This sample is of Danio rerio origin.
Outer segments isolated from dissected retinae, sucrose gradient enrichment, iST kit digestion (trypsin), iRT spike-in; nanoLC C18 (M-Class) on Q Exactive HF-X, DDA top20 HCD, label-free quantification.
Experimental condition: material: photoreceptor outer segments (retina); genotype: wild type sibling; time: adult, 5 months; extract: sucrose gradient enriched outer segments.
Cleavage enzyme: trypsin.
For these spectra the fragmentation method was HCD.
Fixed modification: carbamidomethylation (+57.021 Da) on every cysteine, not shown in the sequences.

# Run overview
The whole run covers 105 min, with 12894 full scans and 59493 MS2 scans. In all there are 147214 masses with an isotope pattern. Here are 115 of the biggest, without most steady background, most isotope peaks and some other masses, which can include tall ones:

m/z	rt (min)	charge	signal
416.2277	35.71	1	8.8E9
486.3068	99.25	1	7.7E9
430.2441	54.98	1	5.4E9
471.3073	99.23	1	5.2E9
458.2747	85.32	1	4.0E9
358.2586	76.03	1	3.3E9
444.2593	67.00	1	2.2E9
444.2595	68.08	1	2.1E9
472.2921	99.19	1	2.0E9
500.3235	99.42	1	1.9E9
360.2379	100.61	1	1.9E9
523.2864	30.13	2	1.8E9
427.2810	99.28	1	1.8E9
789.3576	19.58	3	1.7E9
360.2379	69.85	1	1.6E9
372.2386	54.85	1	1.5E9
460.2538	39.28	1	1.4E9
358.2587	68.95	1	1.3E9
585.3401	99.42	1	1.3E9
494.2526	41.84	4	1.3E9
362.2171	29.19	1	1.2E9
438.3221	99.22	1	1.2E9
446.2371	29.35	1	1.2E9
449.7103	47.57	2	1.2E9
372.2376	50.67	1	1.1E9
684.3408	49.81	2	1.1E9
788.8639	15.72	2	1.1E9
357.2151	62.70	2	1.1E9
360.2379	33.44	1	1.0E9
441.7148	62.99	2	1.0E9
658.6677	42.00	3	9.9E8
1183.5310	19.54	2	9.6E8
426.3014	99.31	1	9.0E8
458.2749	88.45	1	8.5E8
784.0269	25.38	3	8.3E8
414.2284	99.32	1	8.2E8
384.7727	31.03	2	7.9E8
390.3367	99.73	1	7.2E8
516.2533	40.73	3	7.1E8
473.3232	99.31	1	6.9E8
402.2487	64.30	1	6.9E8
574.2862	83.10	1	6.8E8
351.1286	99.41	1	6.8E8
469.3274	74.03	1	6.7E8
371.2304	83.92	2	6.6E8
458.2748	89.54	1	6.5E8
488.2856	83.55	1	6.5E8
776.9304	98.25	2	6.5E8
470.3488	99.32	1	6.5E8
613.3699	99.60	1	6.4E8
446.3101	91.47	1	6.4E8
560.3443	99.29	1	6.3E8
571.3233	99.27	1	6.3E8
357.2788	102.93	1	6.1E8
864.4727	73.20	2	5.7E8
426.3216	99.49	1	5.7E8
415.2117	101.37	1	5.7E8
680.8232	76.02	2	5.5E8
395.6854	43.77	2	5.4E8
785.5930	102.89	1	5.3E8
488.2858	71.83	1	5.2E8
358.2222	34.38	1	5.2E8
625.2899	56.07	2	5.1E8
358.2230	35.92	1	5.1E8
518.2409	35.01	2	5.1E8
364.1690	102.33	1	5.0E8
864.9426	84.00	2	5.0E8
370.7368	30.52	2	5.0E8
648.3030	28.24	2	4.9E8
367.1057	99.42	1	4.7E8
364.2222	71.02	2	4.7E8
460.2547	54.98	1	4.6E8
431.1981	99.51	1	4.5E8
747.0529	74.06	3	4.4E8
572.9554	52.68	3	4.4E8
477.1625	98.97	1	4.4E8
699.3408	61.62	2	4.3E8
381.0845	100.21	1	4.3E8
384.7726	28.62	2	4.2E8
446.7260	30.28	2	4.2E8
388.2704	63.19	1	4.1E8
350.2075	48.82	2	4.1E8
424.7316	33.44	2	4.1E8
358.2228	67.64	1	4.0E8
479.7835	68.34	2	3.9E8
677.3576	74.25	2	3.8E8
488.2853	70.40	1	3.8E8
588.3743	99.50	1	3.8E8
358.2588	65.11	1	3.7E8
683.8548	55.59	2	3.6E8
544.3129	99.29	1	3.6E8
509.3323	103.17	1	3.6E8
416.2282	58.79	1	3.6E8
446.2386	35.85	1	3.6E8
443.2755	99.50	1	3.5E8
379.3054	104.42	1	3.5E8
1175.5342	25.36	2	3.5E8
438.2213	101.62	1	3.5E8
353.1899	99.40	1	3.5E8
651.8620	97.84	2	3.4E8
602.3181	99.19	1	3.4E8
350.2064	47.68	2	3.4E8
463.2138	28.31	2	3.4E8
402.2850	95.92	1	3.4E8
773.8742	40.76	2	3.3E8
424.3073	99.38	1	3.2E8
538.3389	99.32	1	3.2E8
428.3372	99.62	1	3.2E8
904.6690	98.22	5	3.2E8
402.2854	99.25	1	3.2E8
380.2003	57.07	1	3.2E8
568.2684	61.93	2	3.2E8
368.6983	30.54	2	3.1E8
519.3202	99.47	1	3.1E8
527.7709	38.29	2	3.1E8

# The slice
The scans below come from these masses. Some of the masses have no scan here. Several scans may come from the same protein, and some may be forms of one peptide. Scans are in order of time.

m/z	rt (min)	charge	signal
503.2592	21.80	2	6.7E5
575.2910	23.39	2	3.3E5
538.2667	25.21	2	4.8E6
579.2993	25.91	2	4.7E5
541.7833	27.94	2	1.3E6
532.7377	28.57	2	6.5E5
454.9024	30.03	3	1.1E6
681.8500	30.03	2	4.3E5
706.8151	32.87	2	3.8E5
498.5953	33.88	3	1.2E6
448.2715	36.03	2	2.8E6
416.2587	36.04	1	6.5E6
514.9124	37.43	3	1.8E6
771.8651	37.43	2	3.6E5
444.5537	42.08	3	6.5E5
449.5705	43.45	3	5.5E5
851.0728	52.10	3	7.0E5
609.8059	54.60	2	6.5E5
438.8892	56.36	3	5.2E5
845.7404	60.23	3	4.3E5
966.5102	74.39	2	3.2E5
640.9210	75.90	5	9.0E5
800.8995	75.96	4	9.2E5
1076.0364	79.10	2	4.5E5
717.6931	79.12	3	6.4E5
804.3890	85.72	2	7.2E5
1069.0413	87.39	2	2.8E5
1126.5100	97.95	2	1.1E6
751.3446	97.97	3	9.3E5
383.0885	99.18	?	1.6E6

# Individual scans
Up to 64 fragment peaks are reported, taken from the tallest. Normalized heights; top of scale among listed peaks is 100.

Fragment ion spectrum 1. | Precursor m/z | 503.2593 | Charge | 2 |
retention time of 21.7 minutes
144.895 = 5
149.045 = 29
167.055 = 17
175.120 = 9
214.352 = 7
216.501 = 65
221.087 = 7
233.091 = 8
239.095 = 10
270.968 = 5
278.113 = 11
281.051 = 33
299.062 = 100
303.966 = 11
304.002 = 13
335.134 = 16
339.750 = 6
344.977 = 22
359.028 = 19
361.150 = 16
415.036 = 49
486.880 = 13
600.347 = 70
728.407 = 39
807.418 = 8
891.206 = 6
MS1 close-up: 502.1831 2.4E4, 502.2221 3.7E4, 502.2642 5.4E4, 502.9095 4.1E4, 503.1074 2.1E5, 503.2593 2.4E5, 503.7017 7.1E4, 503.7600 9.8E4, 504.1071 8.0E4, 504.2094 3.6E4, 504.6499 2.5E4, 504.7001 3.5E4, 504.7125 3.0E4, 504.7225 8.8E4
Best match: YNGAPTQVR 0.95
Ions assigned: 175.12 = y1+ | 278.11 = b2+ | 335.13 = b3+ | 600.35 = y5+ | 728.41 = y7+

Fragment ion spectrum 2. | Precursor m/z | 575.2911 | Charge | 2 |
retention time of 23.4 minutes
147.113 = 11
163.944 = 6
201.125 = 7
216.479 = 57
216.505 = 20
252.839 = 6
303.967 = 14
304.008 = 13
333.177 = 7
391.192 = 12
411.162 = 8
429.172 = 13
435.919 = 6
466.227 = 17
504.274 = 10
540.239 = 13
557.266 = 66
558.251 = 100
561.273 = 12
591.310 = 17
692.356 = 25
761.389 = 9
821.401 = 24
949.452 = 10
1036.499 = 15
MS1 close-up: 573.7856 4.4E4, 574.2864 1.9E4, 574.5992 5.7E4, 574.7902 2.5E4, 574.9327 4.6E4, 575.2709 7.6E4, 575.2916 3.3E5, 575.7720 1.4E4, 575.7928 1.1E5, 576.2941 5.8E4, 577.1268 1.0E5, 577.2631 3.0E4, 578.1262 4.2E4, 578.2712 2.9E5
Best match: ISQETSISER 0.99
Ions assigned: 201.13 = b2+ | 391.19 = y3+ | 466.23 = y8-H2O++ | 504.27 = y4+ | 591.31 = y5+ | 692.36 = y6+ | 821.40 = y7+ | 949.45 = y8+ | 1036.50 = y9+

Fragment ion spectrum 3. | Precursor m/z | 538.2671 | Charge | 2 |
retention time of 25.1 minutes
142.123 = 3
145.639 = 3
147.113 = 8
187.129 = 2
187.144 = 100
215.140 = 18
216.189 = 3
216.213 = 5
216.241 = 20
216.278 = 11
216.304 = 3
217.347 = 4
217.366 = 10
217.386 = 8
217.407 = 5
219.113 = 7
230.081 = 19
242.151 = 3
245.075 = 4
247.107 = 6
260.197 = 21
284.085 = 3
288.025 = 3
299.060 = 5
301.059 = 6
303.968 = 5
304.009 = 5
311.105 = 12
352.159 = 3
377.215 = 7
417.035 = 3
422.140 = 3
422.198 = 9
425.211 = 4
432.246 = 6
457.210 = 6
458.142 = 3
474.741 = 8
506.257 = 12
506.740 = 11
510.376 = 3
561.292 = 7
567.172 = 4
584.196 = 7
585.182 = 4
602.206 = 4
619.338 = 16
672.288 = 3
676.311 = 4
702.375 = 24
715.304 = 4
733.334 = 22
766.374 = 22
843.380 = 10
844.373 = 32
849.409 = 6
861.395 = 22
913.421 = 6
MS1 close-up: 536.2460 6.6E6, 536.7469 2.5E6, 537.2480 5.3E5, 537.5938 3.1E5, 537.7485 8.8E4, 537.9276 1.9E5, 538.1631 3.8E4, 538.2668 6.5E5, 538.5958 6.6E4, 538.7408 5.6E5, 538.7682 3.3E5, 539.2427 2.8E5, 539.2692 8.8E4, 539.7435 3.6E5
Best match: TIQGDEGDLK 0.99
Ions assigned: 147.11 = y1+ | 187.14 = a2+ | 215.14 = b2+ | 242.15 = IQ internal | 245.08 = DE internal | 260.20 = y2+ | 422.20 = y8-H2O++ | 432.25 = y4+ | 561.29 = y5+ | 676.31 = y6+ | 733.33 = y7+ | 843.38 = y8-H2O+ | 844.37 = y8-NH3+ | 861.40 = y8+
Further peaks fit a co-eluting peptide: YM(ox)M(ox)LETTR (2+, m/z 538.74): 311.11 = b2+ | 377.22 = y3+ | 458.14 = b3+ | 506.26 = y4+ | 619.34 = y5+ | 766.37 = y6+

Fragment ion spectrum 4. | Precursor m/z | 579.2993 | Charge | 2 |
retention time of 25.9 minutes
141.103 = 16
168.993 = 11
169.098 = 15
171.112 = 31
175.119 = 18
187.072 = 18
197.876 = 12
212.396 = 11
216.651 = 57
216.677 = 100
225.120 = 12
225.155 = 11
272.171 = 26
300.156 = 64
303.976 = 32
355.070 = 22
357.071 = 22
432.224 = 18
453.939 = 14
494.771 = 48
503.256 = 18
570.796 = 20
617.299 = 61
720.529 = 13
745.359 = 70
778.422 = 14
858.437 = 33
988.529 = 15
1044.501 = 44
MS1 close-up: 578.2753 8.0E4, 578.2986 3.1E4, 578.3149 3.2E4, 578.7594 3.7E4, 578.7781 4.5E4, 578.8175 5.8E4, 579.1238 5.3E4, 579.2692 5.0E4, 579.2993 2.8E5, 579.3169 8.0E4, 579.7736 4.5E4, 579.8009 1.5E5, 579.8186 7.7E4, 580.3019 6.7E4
Best match: IGELQNAQER 0.99
Ions assigned: 171.11 = b2+ | 175.12 = y1+ | 187.07 = GE internal | 300.16 = b3+ | 432.22 = y3+ | 503.26 = y4+ | 617.30 = y5+ | 745.36 = y6+ | 858.44 = y7+ | 1044.50 = y9+

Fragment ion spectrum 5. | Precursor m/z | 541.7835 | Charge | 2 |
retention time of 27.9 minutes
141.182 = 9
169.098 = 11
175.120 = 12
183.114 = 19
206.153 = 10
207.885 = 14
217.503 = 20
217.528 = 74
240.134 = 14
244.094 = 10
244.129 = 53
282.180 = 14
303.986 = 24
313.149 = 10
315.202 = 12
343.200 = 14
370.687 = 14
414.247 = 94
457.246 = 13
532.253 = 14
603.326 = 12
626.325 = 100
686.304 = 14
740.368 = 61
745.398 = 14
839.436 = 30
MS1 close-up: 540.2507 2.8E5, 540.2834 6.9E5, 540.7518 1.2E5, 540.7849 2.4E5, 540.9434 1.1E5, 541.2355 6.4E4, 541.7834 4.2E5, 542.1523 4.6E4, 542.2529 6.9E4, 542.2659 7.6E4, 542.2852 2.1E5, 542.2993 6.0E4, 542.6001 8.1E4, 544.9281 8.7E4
Best match: SGVVNPDPAAR 0.99
Ions assigned: 169.10 = PA internal | 175.12 = y1+ | 240.13 = PAA internal | 244.13 = b3+ | 315.20 = a4+ | 343.20 = b4+ | 370.69 = y7++ | 414.25 = y4+ | 457.25 = b5+ | 626.33 = y6+ | 740.37 = y7+ | 839.44 = y8+

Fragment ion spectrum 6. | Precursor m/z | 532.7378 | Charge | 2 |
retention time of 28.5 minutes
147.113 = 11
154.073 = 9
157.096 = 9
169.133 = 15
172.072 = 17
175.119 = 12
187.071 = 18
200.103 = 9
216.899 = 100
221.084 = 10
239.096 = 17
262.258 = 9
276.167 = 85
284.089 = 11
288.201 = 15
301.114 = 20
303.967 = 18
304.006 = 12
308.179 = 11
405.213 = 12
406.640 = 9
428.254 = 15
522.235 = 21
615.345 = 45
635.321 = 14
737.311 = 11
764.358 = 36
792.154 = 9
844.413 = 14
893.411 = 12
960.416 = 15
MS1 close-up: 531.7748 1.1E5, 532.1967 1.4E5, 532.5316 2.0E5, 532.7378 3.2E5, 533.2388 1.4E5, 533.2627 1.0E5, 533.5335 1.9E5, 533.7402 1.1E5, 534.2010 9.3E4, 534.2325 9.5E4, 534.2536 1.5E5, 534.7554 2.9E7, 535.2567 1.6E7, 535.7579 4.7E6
Best match: NGEEIMDTR 0.99
Ions assigned: 172.07 = b2+ | 175.12 = y1+ | 276.17 = y2+ | 284.09 = b3-NH3+ | 301.11 = b3+ | 522.24 = y4+ | 635.32 = y5+ | 764.36 = y6+ | 893.41 = y7+

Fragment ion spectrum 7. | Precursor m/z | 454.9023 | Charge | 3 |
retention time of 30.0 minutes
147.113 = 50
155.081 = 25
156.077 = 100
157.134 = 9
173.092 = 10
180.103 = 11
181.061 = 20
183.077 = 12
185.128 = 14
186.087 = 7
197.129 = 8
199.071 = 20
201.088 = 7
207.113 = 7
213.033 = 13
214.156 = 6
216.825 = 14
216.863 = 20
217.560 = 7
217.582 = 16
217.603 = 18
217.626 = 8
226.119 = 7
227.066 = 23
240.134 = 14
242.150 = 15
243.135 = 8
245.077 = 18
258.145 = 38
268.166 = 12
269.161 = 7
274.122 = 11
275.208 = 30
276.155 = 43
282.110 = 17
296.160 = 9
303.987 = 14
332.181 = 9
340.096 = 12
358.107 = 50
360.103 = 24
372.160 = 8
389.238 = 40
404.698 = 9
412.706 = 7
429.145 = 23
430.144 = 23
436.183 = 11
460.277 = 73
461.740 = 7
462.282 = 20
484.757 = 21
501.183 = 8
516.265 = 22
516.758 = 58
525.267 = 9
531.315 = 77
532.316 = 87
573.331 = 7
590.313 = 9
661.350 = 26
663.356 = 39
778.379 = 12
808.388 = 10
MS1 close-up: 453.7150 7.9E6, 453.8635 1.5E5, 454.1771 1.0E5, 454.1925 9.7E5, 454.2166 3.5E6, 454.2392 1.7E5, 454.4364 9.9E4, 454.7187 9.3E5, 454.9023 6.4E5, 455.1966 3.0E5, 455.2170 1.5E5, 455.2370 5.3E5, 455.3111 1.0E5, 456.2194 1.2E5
Best match: EAIQLM(ox)AEADKK 0.99
Ions assigned: 147.11 = y1+ | 173.09 = a2+ | 183.08 = b2-H2O+ | 201.09 = b2+ | 275.21 = y2+ | 296.16 = b3-H2O+ | 404.70 = y7++ | 516.27 = y9-H2O++ | 516.76 = y9-NH3++ | 525.27 = y9++ | 590.31 = y5+ | 661.35 = y6+ | 808.39 = y7+

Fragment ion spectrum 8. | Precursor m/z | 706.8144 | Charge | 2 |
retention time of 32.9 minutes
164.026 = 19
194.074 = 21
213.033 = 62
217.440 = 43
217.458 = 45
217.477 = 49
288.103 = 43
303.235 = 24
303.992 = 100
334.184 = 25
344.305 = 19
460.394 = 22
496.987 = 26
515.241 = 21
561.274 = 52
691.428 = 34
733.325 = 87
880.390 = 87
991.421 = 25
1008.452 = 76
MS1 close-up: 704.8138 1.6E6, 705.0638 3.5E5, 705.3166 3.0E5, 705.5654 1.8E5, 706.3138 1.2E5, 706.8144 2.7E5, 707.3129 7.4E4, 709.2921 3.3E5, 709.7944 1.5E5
Best match: MSSVQFGDGSQNR 0.90
Ions assigned: 288.10 = b3-H2O+ | 561.27 = y5+ | 733.33 = y7+ | 880.39 = y8+ | 991.42 = y9-NH3+ | 1008.45 = y9+

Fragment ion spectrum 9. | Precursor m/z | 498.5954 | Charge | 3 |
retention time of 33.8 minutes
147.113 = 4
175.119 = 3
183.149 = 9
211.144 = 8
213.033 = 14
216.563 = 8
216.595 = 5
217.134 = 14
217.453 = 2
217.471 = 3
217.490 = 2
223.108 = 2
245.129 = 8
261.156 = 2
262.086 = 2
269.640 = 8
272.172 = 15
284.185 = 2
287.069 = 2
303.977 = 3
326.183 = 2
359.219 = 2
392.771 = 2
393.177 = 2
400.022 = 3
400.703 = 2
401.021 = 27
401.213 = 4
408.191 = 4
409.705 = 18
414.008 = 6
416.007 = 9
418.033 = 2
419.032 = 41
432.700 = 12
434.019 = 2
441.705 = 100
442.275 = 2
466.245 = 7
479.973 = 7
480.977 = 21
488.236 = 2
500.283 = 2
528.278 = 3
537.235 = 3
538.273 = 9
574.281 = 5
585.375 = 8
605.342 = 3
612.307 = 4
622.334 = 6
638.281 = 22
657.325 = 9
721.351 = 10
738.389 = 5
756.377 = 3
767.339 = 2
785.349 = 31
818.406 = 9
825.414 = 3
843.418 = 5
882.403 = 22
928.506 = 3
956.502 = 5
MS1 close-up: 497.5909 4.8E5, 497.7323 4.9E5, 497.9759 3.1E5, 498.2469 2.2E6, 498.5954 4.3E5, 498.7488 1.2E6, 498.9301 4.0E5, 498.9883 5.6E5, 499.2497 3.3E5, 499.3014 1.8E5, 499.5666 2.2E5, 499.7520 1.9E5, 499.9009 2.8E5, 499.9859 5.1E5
Best match: RLEEEVSLHEPR 0.90
Ions assigned: 175.12 = y1+ | 269.64 = y4++ | 272.17 = y2+ | 326.18 = y5++ | 401.21 = y3+ | 500.28 = a4+ | 528.28 = b4+ | 538.27 = y4+ | 657.33 = b5+ | 738.39 = y6+ | 825.41 = b7-H2O+ | 843.42 = b7+ | 928.51 = a8+ | 956.50 = b8+

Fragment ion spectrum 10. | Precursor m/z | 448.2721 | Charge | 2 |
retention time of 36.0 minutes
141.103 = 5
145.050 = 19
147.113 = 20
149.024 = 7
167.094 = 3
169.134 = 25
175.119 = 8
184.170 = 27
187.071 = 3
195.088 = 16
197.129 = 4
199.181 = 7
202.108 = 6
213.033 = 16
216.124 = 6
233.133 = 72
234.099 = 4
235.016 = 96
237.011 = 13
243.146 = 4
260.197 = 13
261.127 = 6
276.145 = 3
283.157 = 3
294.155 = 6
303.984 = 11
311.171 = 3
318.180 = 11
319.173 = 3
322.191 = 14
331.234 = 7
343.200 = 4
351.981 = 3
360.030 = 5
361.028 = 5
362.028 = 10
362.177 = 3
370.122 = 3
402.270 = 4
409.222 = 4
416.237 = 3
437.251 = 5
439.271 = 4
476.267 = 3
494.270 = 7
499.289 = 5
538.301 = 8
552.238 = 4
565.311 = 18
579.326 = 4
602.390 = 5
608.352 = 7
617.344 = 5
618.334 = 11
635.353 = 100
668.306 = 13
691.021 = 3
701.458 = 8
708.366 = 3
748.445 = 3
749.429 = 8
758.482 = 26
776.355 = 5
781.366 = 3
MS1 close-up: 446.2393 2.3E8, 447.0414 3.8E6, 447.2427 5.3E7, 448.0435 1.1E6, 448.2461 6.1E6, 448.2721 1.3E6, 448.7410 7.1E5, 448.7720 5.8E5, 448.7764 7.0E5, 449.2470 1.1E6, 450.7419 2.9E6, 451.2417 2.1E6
Best match: HGVSLAALK 0.99
Ions assigned: 147.11 = y1+ | 167.09 = a2+ | 195.09 = b2+ | 260.20 = y2+ | 276.15 = b3-H2O+ | 283.16 = b6++ | 294.16 = b3+ | 331.23 = y3+ | 343.20 = SLAA internal | 402.27 = y4+ | 439.27 = precursor-H2O++ | 476.27 = b5-H2O+ | 494.27 = b5+ | 565.31 = b6+ | 602.39 = y6+ | 618.33 = b7-H2O+ | 701.46 = y7+ | 749.43 = b8+ | 758.48 = y8+

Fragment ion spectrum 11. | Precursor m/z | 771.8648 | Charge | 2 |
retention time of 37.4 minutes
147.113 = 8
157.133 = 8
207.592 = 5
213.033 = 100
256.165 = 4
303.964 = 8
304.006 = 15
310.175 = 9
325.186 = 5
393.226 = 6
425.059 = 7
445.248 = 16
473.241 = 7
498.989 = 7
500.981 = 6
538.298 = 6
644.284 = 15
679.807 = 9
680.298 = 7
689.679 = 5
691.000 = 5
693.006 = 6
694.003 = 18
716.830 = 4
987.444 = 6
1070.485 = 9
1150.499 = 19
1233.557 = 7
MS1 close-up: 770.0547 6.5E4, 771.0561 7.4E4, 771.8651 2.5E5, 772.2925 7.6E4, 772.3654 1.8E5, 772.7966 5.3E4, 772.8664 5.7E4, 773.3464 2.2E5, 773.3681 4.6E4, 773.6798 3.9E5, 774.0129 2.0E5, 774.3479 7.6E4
Best match: AIAHYEQAADYYK 0.99
Ions assigned: 147.11 = y1+ | 157.13 = a2+ | 256.17 = b3+ | 310.18 = y2+ | 393.23 = b4+ | 473.24 = y3+ | 644.28 = y10++ | 679.81 = y11++ | 987.44 = y8+ | 1070.49 = b10+ | 1150.50 = y9+ | 1233.56 = b11+

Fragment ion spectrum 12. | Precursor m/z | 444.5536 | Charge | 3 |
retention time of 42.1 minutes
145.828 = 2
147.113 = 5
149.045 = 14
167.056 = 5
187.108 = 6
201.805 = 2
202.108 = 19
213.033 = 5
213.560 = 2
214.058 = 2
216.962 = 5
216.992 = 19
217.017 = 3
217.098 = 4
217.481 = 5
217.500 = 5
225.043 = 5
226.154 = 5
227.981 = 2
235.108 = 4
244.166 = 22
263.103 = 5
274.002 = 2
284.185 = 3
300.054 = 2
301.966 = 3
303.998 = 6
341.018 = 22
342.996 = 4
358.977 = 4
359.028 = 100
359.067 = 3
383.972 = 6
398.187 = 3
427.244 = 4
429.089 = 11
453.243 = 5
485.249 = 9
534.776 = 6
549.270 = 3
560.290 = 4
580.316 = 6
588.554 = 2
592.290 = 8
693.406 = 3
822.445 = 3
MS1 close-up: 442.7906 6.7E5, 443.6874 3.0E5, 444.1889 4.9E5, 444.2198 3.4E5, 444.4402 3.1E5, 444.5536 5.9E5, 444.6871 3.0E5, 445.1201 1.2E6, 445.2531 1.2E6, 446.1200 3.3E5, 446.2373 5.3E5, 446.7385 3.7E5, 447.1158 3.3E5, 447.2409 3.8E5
Best match: FDVM(ox)ELHAQPK as its M+1 isotope 0.99
Ions assigned: 147.11 = y1+ | 226.15 = y2-H2O+ | 235.11 = a2+ | 244.17 = y2+ | 263.10 = b2+ | 453.24 = y8-CH4SO++ | 485.25 = y8++ | 534.78 = y9++ | 560.29 = y10-CH4SO++ | 580.32 = y5+ | 592.29 = y10++ | 693.41 = y6+ | 822.45 = y7+

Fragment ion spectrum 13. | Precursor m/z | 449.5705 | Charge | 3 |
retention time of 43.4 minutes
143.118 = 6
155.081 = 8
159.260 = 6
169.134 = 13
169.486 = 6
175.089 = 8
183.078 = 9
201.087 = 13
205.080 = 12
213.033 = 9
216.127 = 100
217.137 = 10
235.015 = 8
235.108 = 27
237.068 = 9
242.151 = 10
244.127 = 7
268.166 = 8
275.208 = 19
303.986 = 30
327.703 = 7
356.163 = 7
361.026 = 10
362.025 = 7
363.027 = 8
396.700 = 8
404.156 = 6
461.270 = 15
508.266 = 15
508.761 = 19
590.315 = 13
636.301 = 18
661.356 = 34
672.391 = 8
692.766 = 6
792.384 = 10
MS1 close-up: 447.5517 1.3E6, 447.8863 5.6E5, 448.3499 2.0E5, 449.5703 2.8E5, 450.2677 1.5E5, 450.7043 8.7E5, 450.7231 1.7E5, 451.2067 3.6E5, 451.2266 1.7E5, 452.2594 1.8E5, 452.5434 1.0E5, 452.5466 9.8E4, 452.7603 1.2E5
Compared with scan 7, the neutral mass is about 16.00 Da lighter. Recurring here: that scan's b2+, y2+, y5+ and y6+. Shifted by that mass, divided by the ion's charge: scan 7's y7+ to 792.38, y7++ to 396.70.
Best match: EAIQLMAEADKK 0.99
Ions assigned: 183.08 = b2-H2O+ | 201.09 = b2+ | 275.21 = y2+ | 396.70 = y7++ | 461.27 = y4+ | 508.27 = y9-H2O++ | 508.76 = y9-NH3++ | 590.32 = y5+ | 661.36 = y6+ | 792.38 = y7+

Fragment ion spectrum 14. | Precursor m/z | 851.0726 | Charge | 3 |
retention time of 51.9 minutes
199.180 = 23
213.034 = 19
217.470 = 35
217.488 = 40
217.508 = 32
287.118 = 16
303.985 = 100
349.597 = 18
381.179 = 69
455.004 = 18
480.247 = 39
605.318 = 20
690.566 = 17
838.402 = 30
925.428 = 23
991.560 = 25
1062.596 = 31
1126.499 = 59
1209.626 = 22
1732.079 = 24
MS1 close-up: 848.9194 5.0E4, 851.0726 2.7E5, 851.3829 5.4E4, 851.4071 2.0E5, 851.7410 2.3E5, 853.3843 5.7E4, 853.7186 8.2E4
Best match: LLTGEHVGALAM(ox)SESNSGSDVVSM(ox)K 0.90
Ions assigned: 199.18 = a2+ | 381.18 = y3+ | 480.25 = y4+ | 605.32 = b12++ | 838.40 = y8+ | 925.43 = y9+ | 991.56 = b10+ | 1062.60 = b11+ | 1126.50 = y11+ | 1209.63 = b12+

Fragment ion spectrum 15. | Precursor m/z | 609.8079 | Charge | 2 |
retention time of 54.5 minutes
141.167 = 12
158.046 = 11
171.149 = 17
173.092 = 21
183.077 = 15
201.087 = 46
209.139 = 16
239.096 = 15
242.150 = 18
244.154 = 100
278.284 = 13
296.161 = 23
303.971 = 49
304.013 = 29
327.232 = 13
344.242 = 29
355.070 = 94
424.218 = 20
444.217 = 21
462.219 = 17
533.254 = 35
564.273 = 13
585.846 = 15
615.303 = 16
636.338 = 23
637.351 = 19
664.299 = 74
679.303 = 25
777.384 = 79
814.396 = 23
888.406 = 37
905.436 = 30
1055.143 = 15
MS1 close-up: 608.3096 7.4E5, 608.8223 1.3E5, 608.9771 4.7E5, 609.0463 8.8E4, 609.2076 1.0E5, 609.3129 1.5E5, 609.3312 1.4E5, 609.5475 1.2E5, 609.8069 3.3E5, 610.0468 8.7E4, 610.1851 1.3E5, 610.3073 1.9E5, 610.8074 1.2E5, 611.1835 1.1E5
Against scan 13, this peptide measures about 128.09 Da lighter. Recurring here: scan 13's b2+. Moved by the same mass: scan 13's y5+ to 462.22 (y4+ here), y6+ to 533.25 (y5+ here), y7+ to 664.30 (y6+ here).
Best match: EAIQLMAEADK 0.99
Ions assigned: 173.09 = a2+ | 183.08 = b2-H2O+ | 201.09 = b2+ | 242.15 = IQ internal | 296.16 = b3-H2O+ | 424.22 = b4-H2O+ | 444.22 = y4-H2O+ | 462.22 = y4+ | 533.25 = y5+ | 664.30 = y6+ | 777.38 = y7+ | 888.41 = y8-NH3+ | 905.44 = y8+

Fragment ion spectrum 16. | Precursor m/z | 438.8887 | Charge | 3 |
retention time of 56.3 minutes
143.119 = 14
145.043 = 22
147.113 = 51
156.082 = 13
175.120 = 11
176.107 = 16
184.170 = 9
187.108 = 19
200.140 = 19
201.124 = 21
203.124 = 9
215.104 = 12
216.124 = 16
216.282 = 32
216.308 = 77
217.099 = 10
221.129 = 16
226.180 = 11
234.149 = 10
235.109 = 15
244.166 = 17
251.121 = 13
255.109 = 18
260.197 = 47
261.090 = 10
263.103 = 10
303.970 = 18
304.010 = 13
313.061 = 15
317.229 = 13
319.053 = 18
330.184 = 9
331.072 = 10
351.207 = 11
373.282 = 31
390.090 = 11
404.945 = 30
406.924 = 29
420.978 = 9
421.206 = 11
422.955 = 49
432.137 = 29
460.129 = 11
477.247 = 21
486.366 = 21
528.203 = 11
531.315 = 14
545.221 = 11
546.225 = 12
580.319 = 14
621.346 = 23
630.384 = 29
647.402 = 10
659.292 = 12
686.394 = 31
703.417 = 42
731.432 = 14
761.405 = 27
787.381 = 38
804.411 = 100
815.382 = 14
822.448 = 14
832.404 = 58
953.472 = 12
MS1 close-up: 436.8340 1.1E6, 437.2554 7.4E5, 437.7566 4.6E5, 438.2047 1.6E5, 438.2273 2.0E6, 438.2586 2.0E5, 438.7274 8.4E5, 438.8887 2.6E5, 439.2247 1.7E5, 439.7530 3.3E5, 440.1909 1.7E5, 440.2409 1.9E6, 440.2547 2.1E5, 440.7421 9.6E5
Best match: FDVMELHAQPK 0.90
Ions assigned: 147.11 = y1+ | 235.11 = a2+ | 244.17 = y2+ | 263.10 = b2+ | 477.25 = y8++ | 580.32 = y5+ | 822.45 = y7+

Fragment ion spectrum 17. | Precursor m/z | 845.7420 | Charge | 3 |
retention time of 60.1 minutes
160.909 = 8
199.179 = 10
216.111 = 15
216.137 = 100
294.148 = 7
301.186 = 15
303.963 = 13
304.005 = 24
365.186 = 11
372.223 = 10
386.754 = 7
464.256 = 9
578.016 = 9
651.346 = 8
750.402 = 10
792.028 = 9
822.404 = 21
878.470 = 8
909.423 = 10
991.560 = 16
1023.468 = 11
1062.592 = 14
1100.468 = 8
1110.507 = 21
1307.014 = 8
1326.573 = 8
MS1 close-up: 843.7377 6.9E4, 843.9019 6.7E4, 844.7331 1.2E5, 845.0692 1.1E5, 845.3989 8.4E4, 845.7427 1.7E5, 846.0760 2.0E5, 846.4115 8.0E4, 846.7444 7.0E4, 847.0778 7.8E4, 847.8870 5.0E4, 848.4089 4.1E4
Compared with scan 14, this peptide measures about 15.99 Da lighter. The peaks in common include scan 14's b10+ and b11+. Moved by the same mass: scan 14's y3+ to 365.19, y4+ to 464.26, y8+ to 822.40, y9+ to 909.42, y11+ to 1110.51.
Best match: LLTGEHVGALAM(ox)SESNSGSDVVSMK 0.99
Ions assigned: 199.18 = a2+ | 365.19 = y3+ | 464.26 = y4+ | 651.35 = b6+ | 750.40 = b7+ | 822.40 = y8+ | 878.47 = b9+ | 909.42 = y9+ | 991.56 = b10+ | 1023.47 = y10+ | 1062.59 = b11+ | 1110.51 = y11+ | 1326.57 = y13+

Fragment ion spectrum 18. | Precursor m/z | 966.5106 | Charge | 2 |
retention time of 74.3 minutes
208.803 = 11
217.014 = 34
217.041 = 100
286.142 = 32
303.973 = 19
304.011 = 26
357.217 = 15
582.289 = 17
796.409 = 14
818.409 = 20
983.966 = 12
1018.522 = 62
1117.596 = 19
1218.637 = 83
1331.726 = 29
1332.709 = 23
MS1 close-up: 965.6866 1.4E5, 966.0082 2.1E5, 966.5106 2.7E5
Best match: LGDVSQITVSLNNTDLNK as its M+1 isotope 0.90
Ions assigned: 286.14 = b3+ | 357.22 = y3-NH3+ | 582.29 = b6-H2O+ | 818.41 = y7+ | 1018.52 = y9+ | 1117.60 = y10+ | 1218.64 = y11+ | 1331.73 = y12+

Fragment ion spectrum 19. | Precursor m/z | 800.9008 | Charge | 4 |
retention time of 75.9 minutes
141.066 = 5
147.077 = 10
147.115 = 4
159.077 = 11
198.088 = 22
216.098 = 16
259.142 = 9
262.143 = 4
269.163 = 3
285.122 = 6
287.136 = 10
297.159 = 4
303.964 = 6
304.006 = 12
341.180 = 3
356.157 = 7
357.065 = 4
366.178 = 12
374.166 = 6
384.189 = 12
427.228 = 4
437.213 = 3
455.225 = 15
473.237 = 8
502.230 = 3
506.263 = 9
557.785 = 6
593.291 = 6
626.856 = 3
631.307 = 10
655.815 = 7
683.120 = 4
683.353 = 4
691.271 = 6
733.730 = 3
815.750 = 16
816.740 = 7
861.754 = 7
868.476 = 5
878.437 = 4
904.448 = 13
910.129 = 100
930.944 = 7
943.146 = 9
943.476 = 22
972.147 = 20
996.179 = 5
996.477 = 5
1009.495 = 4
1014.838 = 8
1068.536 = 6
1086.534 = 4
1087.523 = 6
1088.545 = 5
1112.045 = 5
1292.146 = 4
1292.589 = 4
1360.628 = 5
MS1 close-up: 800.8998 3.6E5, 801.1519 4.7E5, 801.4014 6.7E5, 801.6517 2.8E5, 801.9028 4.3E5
Best match: ASGASVPADLRPFAPPLQDSHGHAEVSPFDK 0.90
Ions assigned: 141.07 = b2-H2O+ | 147.12 = y1+ | 159.08 = b2+ | 198.09 = b3-H2O+ | 216.10 = b3+ | 259.14 = a4+ | 262.14 = y2+ | 287.14 = b4+ | 356.16 = b5-H2O+ | 374.17 = b5+ | 437.21 = HAEV internal | 455.23 = b6-H2O+ | 473.24 = b6+ | 506.26 = y4+ | 593.29 = y5+ | 655.82 = y12++ | 815.75 = y22+++ | 910.13 = y25+++ | 930.94 = y17++ | 943.15 = y26+++ | 943.48 = y26+++ 13C | 972.15 = y27+++ | 1014.84 = y29+++ | 1086.53 = y10+ | 1088.55 = y20++ | 1292.59 = y12-H2O+

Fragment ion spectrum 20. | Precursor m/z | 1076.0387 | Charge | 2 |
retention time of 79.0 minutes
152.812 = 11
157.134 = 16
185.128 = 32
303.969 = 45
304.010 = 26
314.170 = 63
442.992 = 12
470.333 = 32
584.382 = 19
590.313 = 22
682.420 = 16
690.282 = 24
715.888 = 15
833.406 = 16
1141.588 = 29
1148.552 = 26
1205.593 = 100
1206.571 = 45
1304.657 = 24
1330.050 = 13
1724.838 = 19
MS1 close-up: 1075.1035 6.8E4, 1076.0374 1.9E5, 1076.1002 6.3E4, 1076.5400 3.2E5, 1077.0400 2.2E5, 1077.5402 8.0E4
Best match: AIEIYEQVGSNTM(ox)DNPLLK 0.99
Ions assigned: 157.13 = a2+ | 185.13 = b2+ | 314.17 = b3+ | 470.33 = y4+ | 584.38 = y5+ | 590.31 = b5+ | 1141.59 = y11-CH4SO+ | 1148.55 = y10+ | 1205.59 = y11+ | 1304.66 = y12+ | 1724.84 = y15+

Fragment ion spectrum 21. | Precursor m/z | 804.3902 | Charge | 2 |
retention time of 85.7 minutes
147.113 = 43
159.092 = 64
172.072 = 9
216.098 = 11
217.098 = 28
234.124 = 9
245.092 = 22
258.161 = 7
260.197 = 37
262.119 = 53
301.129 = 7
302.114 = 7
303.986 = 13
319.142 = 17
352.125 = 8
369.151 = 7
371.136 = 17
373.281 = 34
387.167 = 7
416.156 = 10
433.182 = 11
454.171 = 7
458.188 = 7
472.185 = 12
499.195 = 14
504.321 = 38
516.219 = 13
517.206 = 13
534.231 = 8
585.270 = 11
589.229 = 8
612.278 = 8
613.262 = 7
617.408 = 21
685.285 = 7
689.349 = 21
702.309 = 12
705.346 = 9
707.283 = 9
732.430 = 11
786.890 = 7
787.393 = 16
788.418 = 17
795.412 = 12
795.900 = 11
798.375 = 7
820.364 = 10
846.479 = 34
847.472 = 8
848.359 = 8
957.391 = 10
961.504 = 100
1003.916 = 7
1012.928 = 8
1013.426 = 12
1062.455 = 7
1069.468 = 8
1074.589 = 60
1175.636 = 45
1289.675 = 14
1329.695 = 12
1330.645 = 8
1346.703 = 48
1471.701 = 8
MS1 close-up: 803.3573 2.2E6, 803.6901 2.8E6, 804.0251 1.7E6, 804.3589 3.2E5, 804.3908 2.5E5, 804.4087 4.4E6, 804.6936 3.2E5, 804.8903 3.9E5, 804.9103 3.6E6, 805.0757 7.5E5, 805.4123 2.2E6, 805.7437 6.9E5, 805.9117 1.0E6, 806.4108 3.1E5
Best match: no confident match

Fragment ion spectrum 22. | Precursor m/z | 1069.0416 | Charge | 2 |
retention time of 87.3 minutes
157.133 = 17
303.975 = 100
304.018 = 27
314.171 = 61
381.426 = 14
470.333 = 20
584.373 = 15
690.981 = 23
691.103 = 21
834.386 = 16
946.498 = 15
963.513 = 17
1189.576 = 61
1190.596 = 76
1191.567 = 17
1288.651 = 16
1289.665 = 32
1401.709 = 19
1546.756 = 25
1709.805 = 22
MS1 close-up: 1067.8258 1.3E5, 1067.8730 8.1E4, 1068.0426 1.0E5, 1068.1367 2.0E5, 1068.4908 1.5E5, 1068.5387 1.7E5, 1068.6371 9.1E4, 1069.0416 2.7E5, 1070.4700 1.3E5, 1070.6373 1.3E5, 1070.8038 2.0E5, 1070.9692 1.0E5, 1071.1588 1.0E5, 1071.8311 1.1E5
Best match: AIEIYEQVGSNTMDNPLLK as its M+2 isotope 0.90
Ions assigned: 157.13 = a2+ | 314.17 = b3+ | 470.33 = y4+ | 584.37 = y5+ | 946.50 = b8+ | 1189.58 = y11+ | 1288.65 = y12+ | 1289.67 = y12+ 13C

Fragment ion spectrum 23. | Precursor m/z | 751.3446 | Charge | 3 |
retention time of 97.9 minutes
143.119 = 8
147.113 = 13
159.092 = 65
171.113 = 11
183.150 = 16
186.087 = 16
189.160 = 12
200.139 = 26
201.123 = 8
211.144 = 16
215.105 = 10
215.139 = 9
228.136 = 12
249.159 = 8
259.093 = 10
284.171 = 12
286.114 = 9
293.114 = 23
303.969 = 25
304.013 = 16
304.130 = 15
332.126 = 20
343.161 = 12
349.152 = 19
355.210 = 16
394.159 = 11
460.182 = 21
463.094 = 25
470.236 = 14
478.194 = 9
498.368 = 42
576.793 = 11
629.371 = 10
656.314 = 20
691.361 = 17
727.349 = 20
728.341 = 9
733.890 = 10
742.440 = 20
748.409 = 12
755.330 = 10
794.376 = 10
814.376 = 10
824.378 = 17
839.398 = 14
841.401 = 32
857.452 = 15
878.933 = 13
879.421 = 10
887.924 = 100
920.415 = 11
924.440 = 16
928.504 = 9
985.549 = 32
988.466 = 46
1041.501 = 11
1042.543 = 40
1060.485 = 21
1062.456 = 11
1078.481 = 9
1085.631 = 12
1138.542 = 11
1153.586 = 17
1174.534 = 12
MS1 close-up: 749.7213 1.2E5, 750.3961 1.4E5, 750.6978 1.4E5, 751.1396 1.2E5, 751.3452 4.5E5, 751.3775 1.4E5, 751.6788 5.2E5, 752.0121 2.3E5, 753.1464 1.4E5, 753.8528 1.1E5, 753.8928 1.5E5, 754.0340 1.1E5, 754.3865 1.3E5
Best match: QGYEPPTFTGWFNAWDAHK 0.99
Ions assigned: 147.11 = y1+ | 159.09 = imm W | 186.09 = b2+ | 284.17 = y2+ | 293.11 = YE internal | 332.13 = b3-NH3+ | 349.15 = b3+ | 355.21 = y3+ | 460.18 = b4-H2O+ | 470.24 = y4+ | 478.19 = b4+ | 656.31 = y5+ | 727.35 = y6+ | 755.33 = b7-H2O+ | 824.38 = y7-NH3+ | 839.40 = y14++ | 841.40 = y7+ | 879.42 = y15-NH3++ | 887.92 = y15++ | 920.42 = b8+ | 988.47 = y8+ | 1060.49 = b10-H2O+ | 1078.48 = b10+ | 1174.53 = y9+

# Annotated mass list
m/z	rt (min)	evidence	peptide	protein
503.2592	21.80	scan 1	YNGAPTQVR	vill
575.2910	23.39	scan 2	ISQETSISER	tsga10
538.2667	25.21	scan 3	TIQGDEGDLK	napbb
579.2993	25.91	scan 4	IGELQNAQER	tsga10
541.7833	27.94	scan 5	SGVVNPDPAAR	vill
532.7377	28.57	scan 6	NGEEIMDTR	nptna
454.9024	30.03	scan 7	EAIQLM(ox)AEADKK	napbb
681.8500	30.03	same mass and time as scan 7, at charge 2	EAIQLM(ox)AEADKK	napbb
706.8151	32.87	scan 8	MSSVQFGDGSQNR	vill
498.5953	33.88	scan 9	RLEEEVSLHEPR	vill
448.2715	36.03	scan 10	HGVSLAALK	Histone H1-like (A0AC58IZ23)
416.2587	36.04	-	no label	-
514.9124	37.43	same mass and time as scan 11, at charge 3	AIAHYEQAADYYK	napbb
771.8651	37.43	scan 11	AIAHYEQAADYYK	napbb
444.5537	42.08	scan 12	FDVM(ox)ELHAQPK as its M+1 isotope	vill
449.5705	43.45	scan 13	EAIQLMAEADKK	napbb
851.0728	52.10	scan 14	LLTGEHVGALAM(ox)SESNSGSDVVSM(ox)K	ivd
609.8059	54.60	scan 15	EAIQLMAEADK	napbb
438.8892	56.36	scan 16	FDVMELHAQPK	vill
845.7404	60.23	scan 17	LLTGEHVGALAM(ox)SESNSGSDVVSMK	ivd
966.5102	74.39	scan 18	LGDVSQITVSLNNTDLNK as its M+1 isotope	vill
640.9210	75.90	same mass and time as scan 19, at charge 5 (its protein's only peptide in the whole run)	ASGASVPADLRPFAPPLQDSHGHAEVSPFDK	ndufb11 (rests on one peptide)
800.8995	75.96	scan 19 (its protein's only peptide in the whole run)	ASGASVPADLRPFAPPLQDSHGHAEVSPFDK	ndufb11 (rests on one peptide)
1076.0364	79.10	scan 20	AIEIYEQVGSNTM(ox)DNPLLK	napbb
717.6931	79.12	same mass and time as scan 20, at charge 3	AIEIYEQVGSNTM(ox)DNPLLK	napbb
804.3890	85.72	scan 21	no label	-
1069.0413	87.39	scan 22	AIEIYEQVGSNTMDNPLLK as its M+2 isotope	napbb
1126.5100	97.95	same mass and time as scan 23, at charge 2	QGYEPPTFTGWFNAWDAHK	vill
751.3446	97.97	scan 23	QGYEPPTFTGWFNAWDAHK	vill
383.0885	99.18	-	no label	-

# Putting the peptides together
- Scans 1, 5, 8, 9, 12, 16, 18 and 23: 7 peptides of Villin-like protein isoform X1 (vill, A0A8M9P642). These scans cover residues 433-443, 528-536, 564-574, 667-678, 758-776, 790-807 and 832-844 of its 910 residues.
- Scans 2 and 4: 2 peptides of Testis-specific gene 10 protein isoform X1 (tsga10, A0A8M2B704). These scans cover residues 141-150 and 238-247 of its 717 residues.
- Scans 3, 7, 11, 13, 15, 20 and 22: 5 peptides of N-ethylmaleimide-sensitive factor attachment protein, beta b (napbb, F1Q9P4). These scans cover residues 9-20, 141-153, 181-199 and 286-295 of its 295 residues.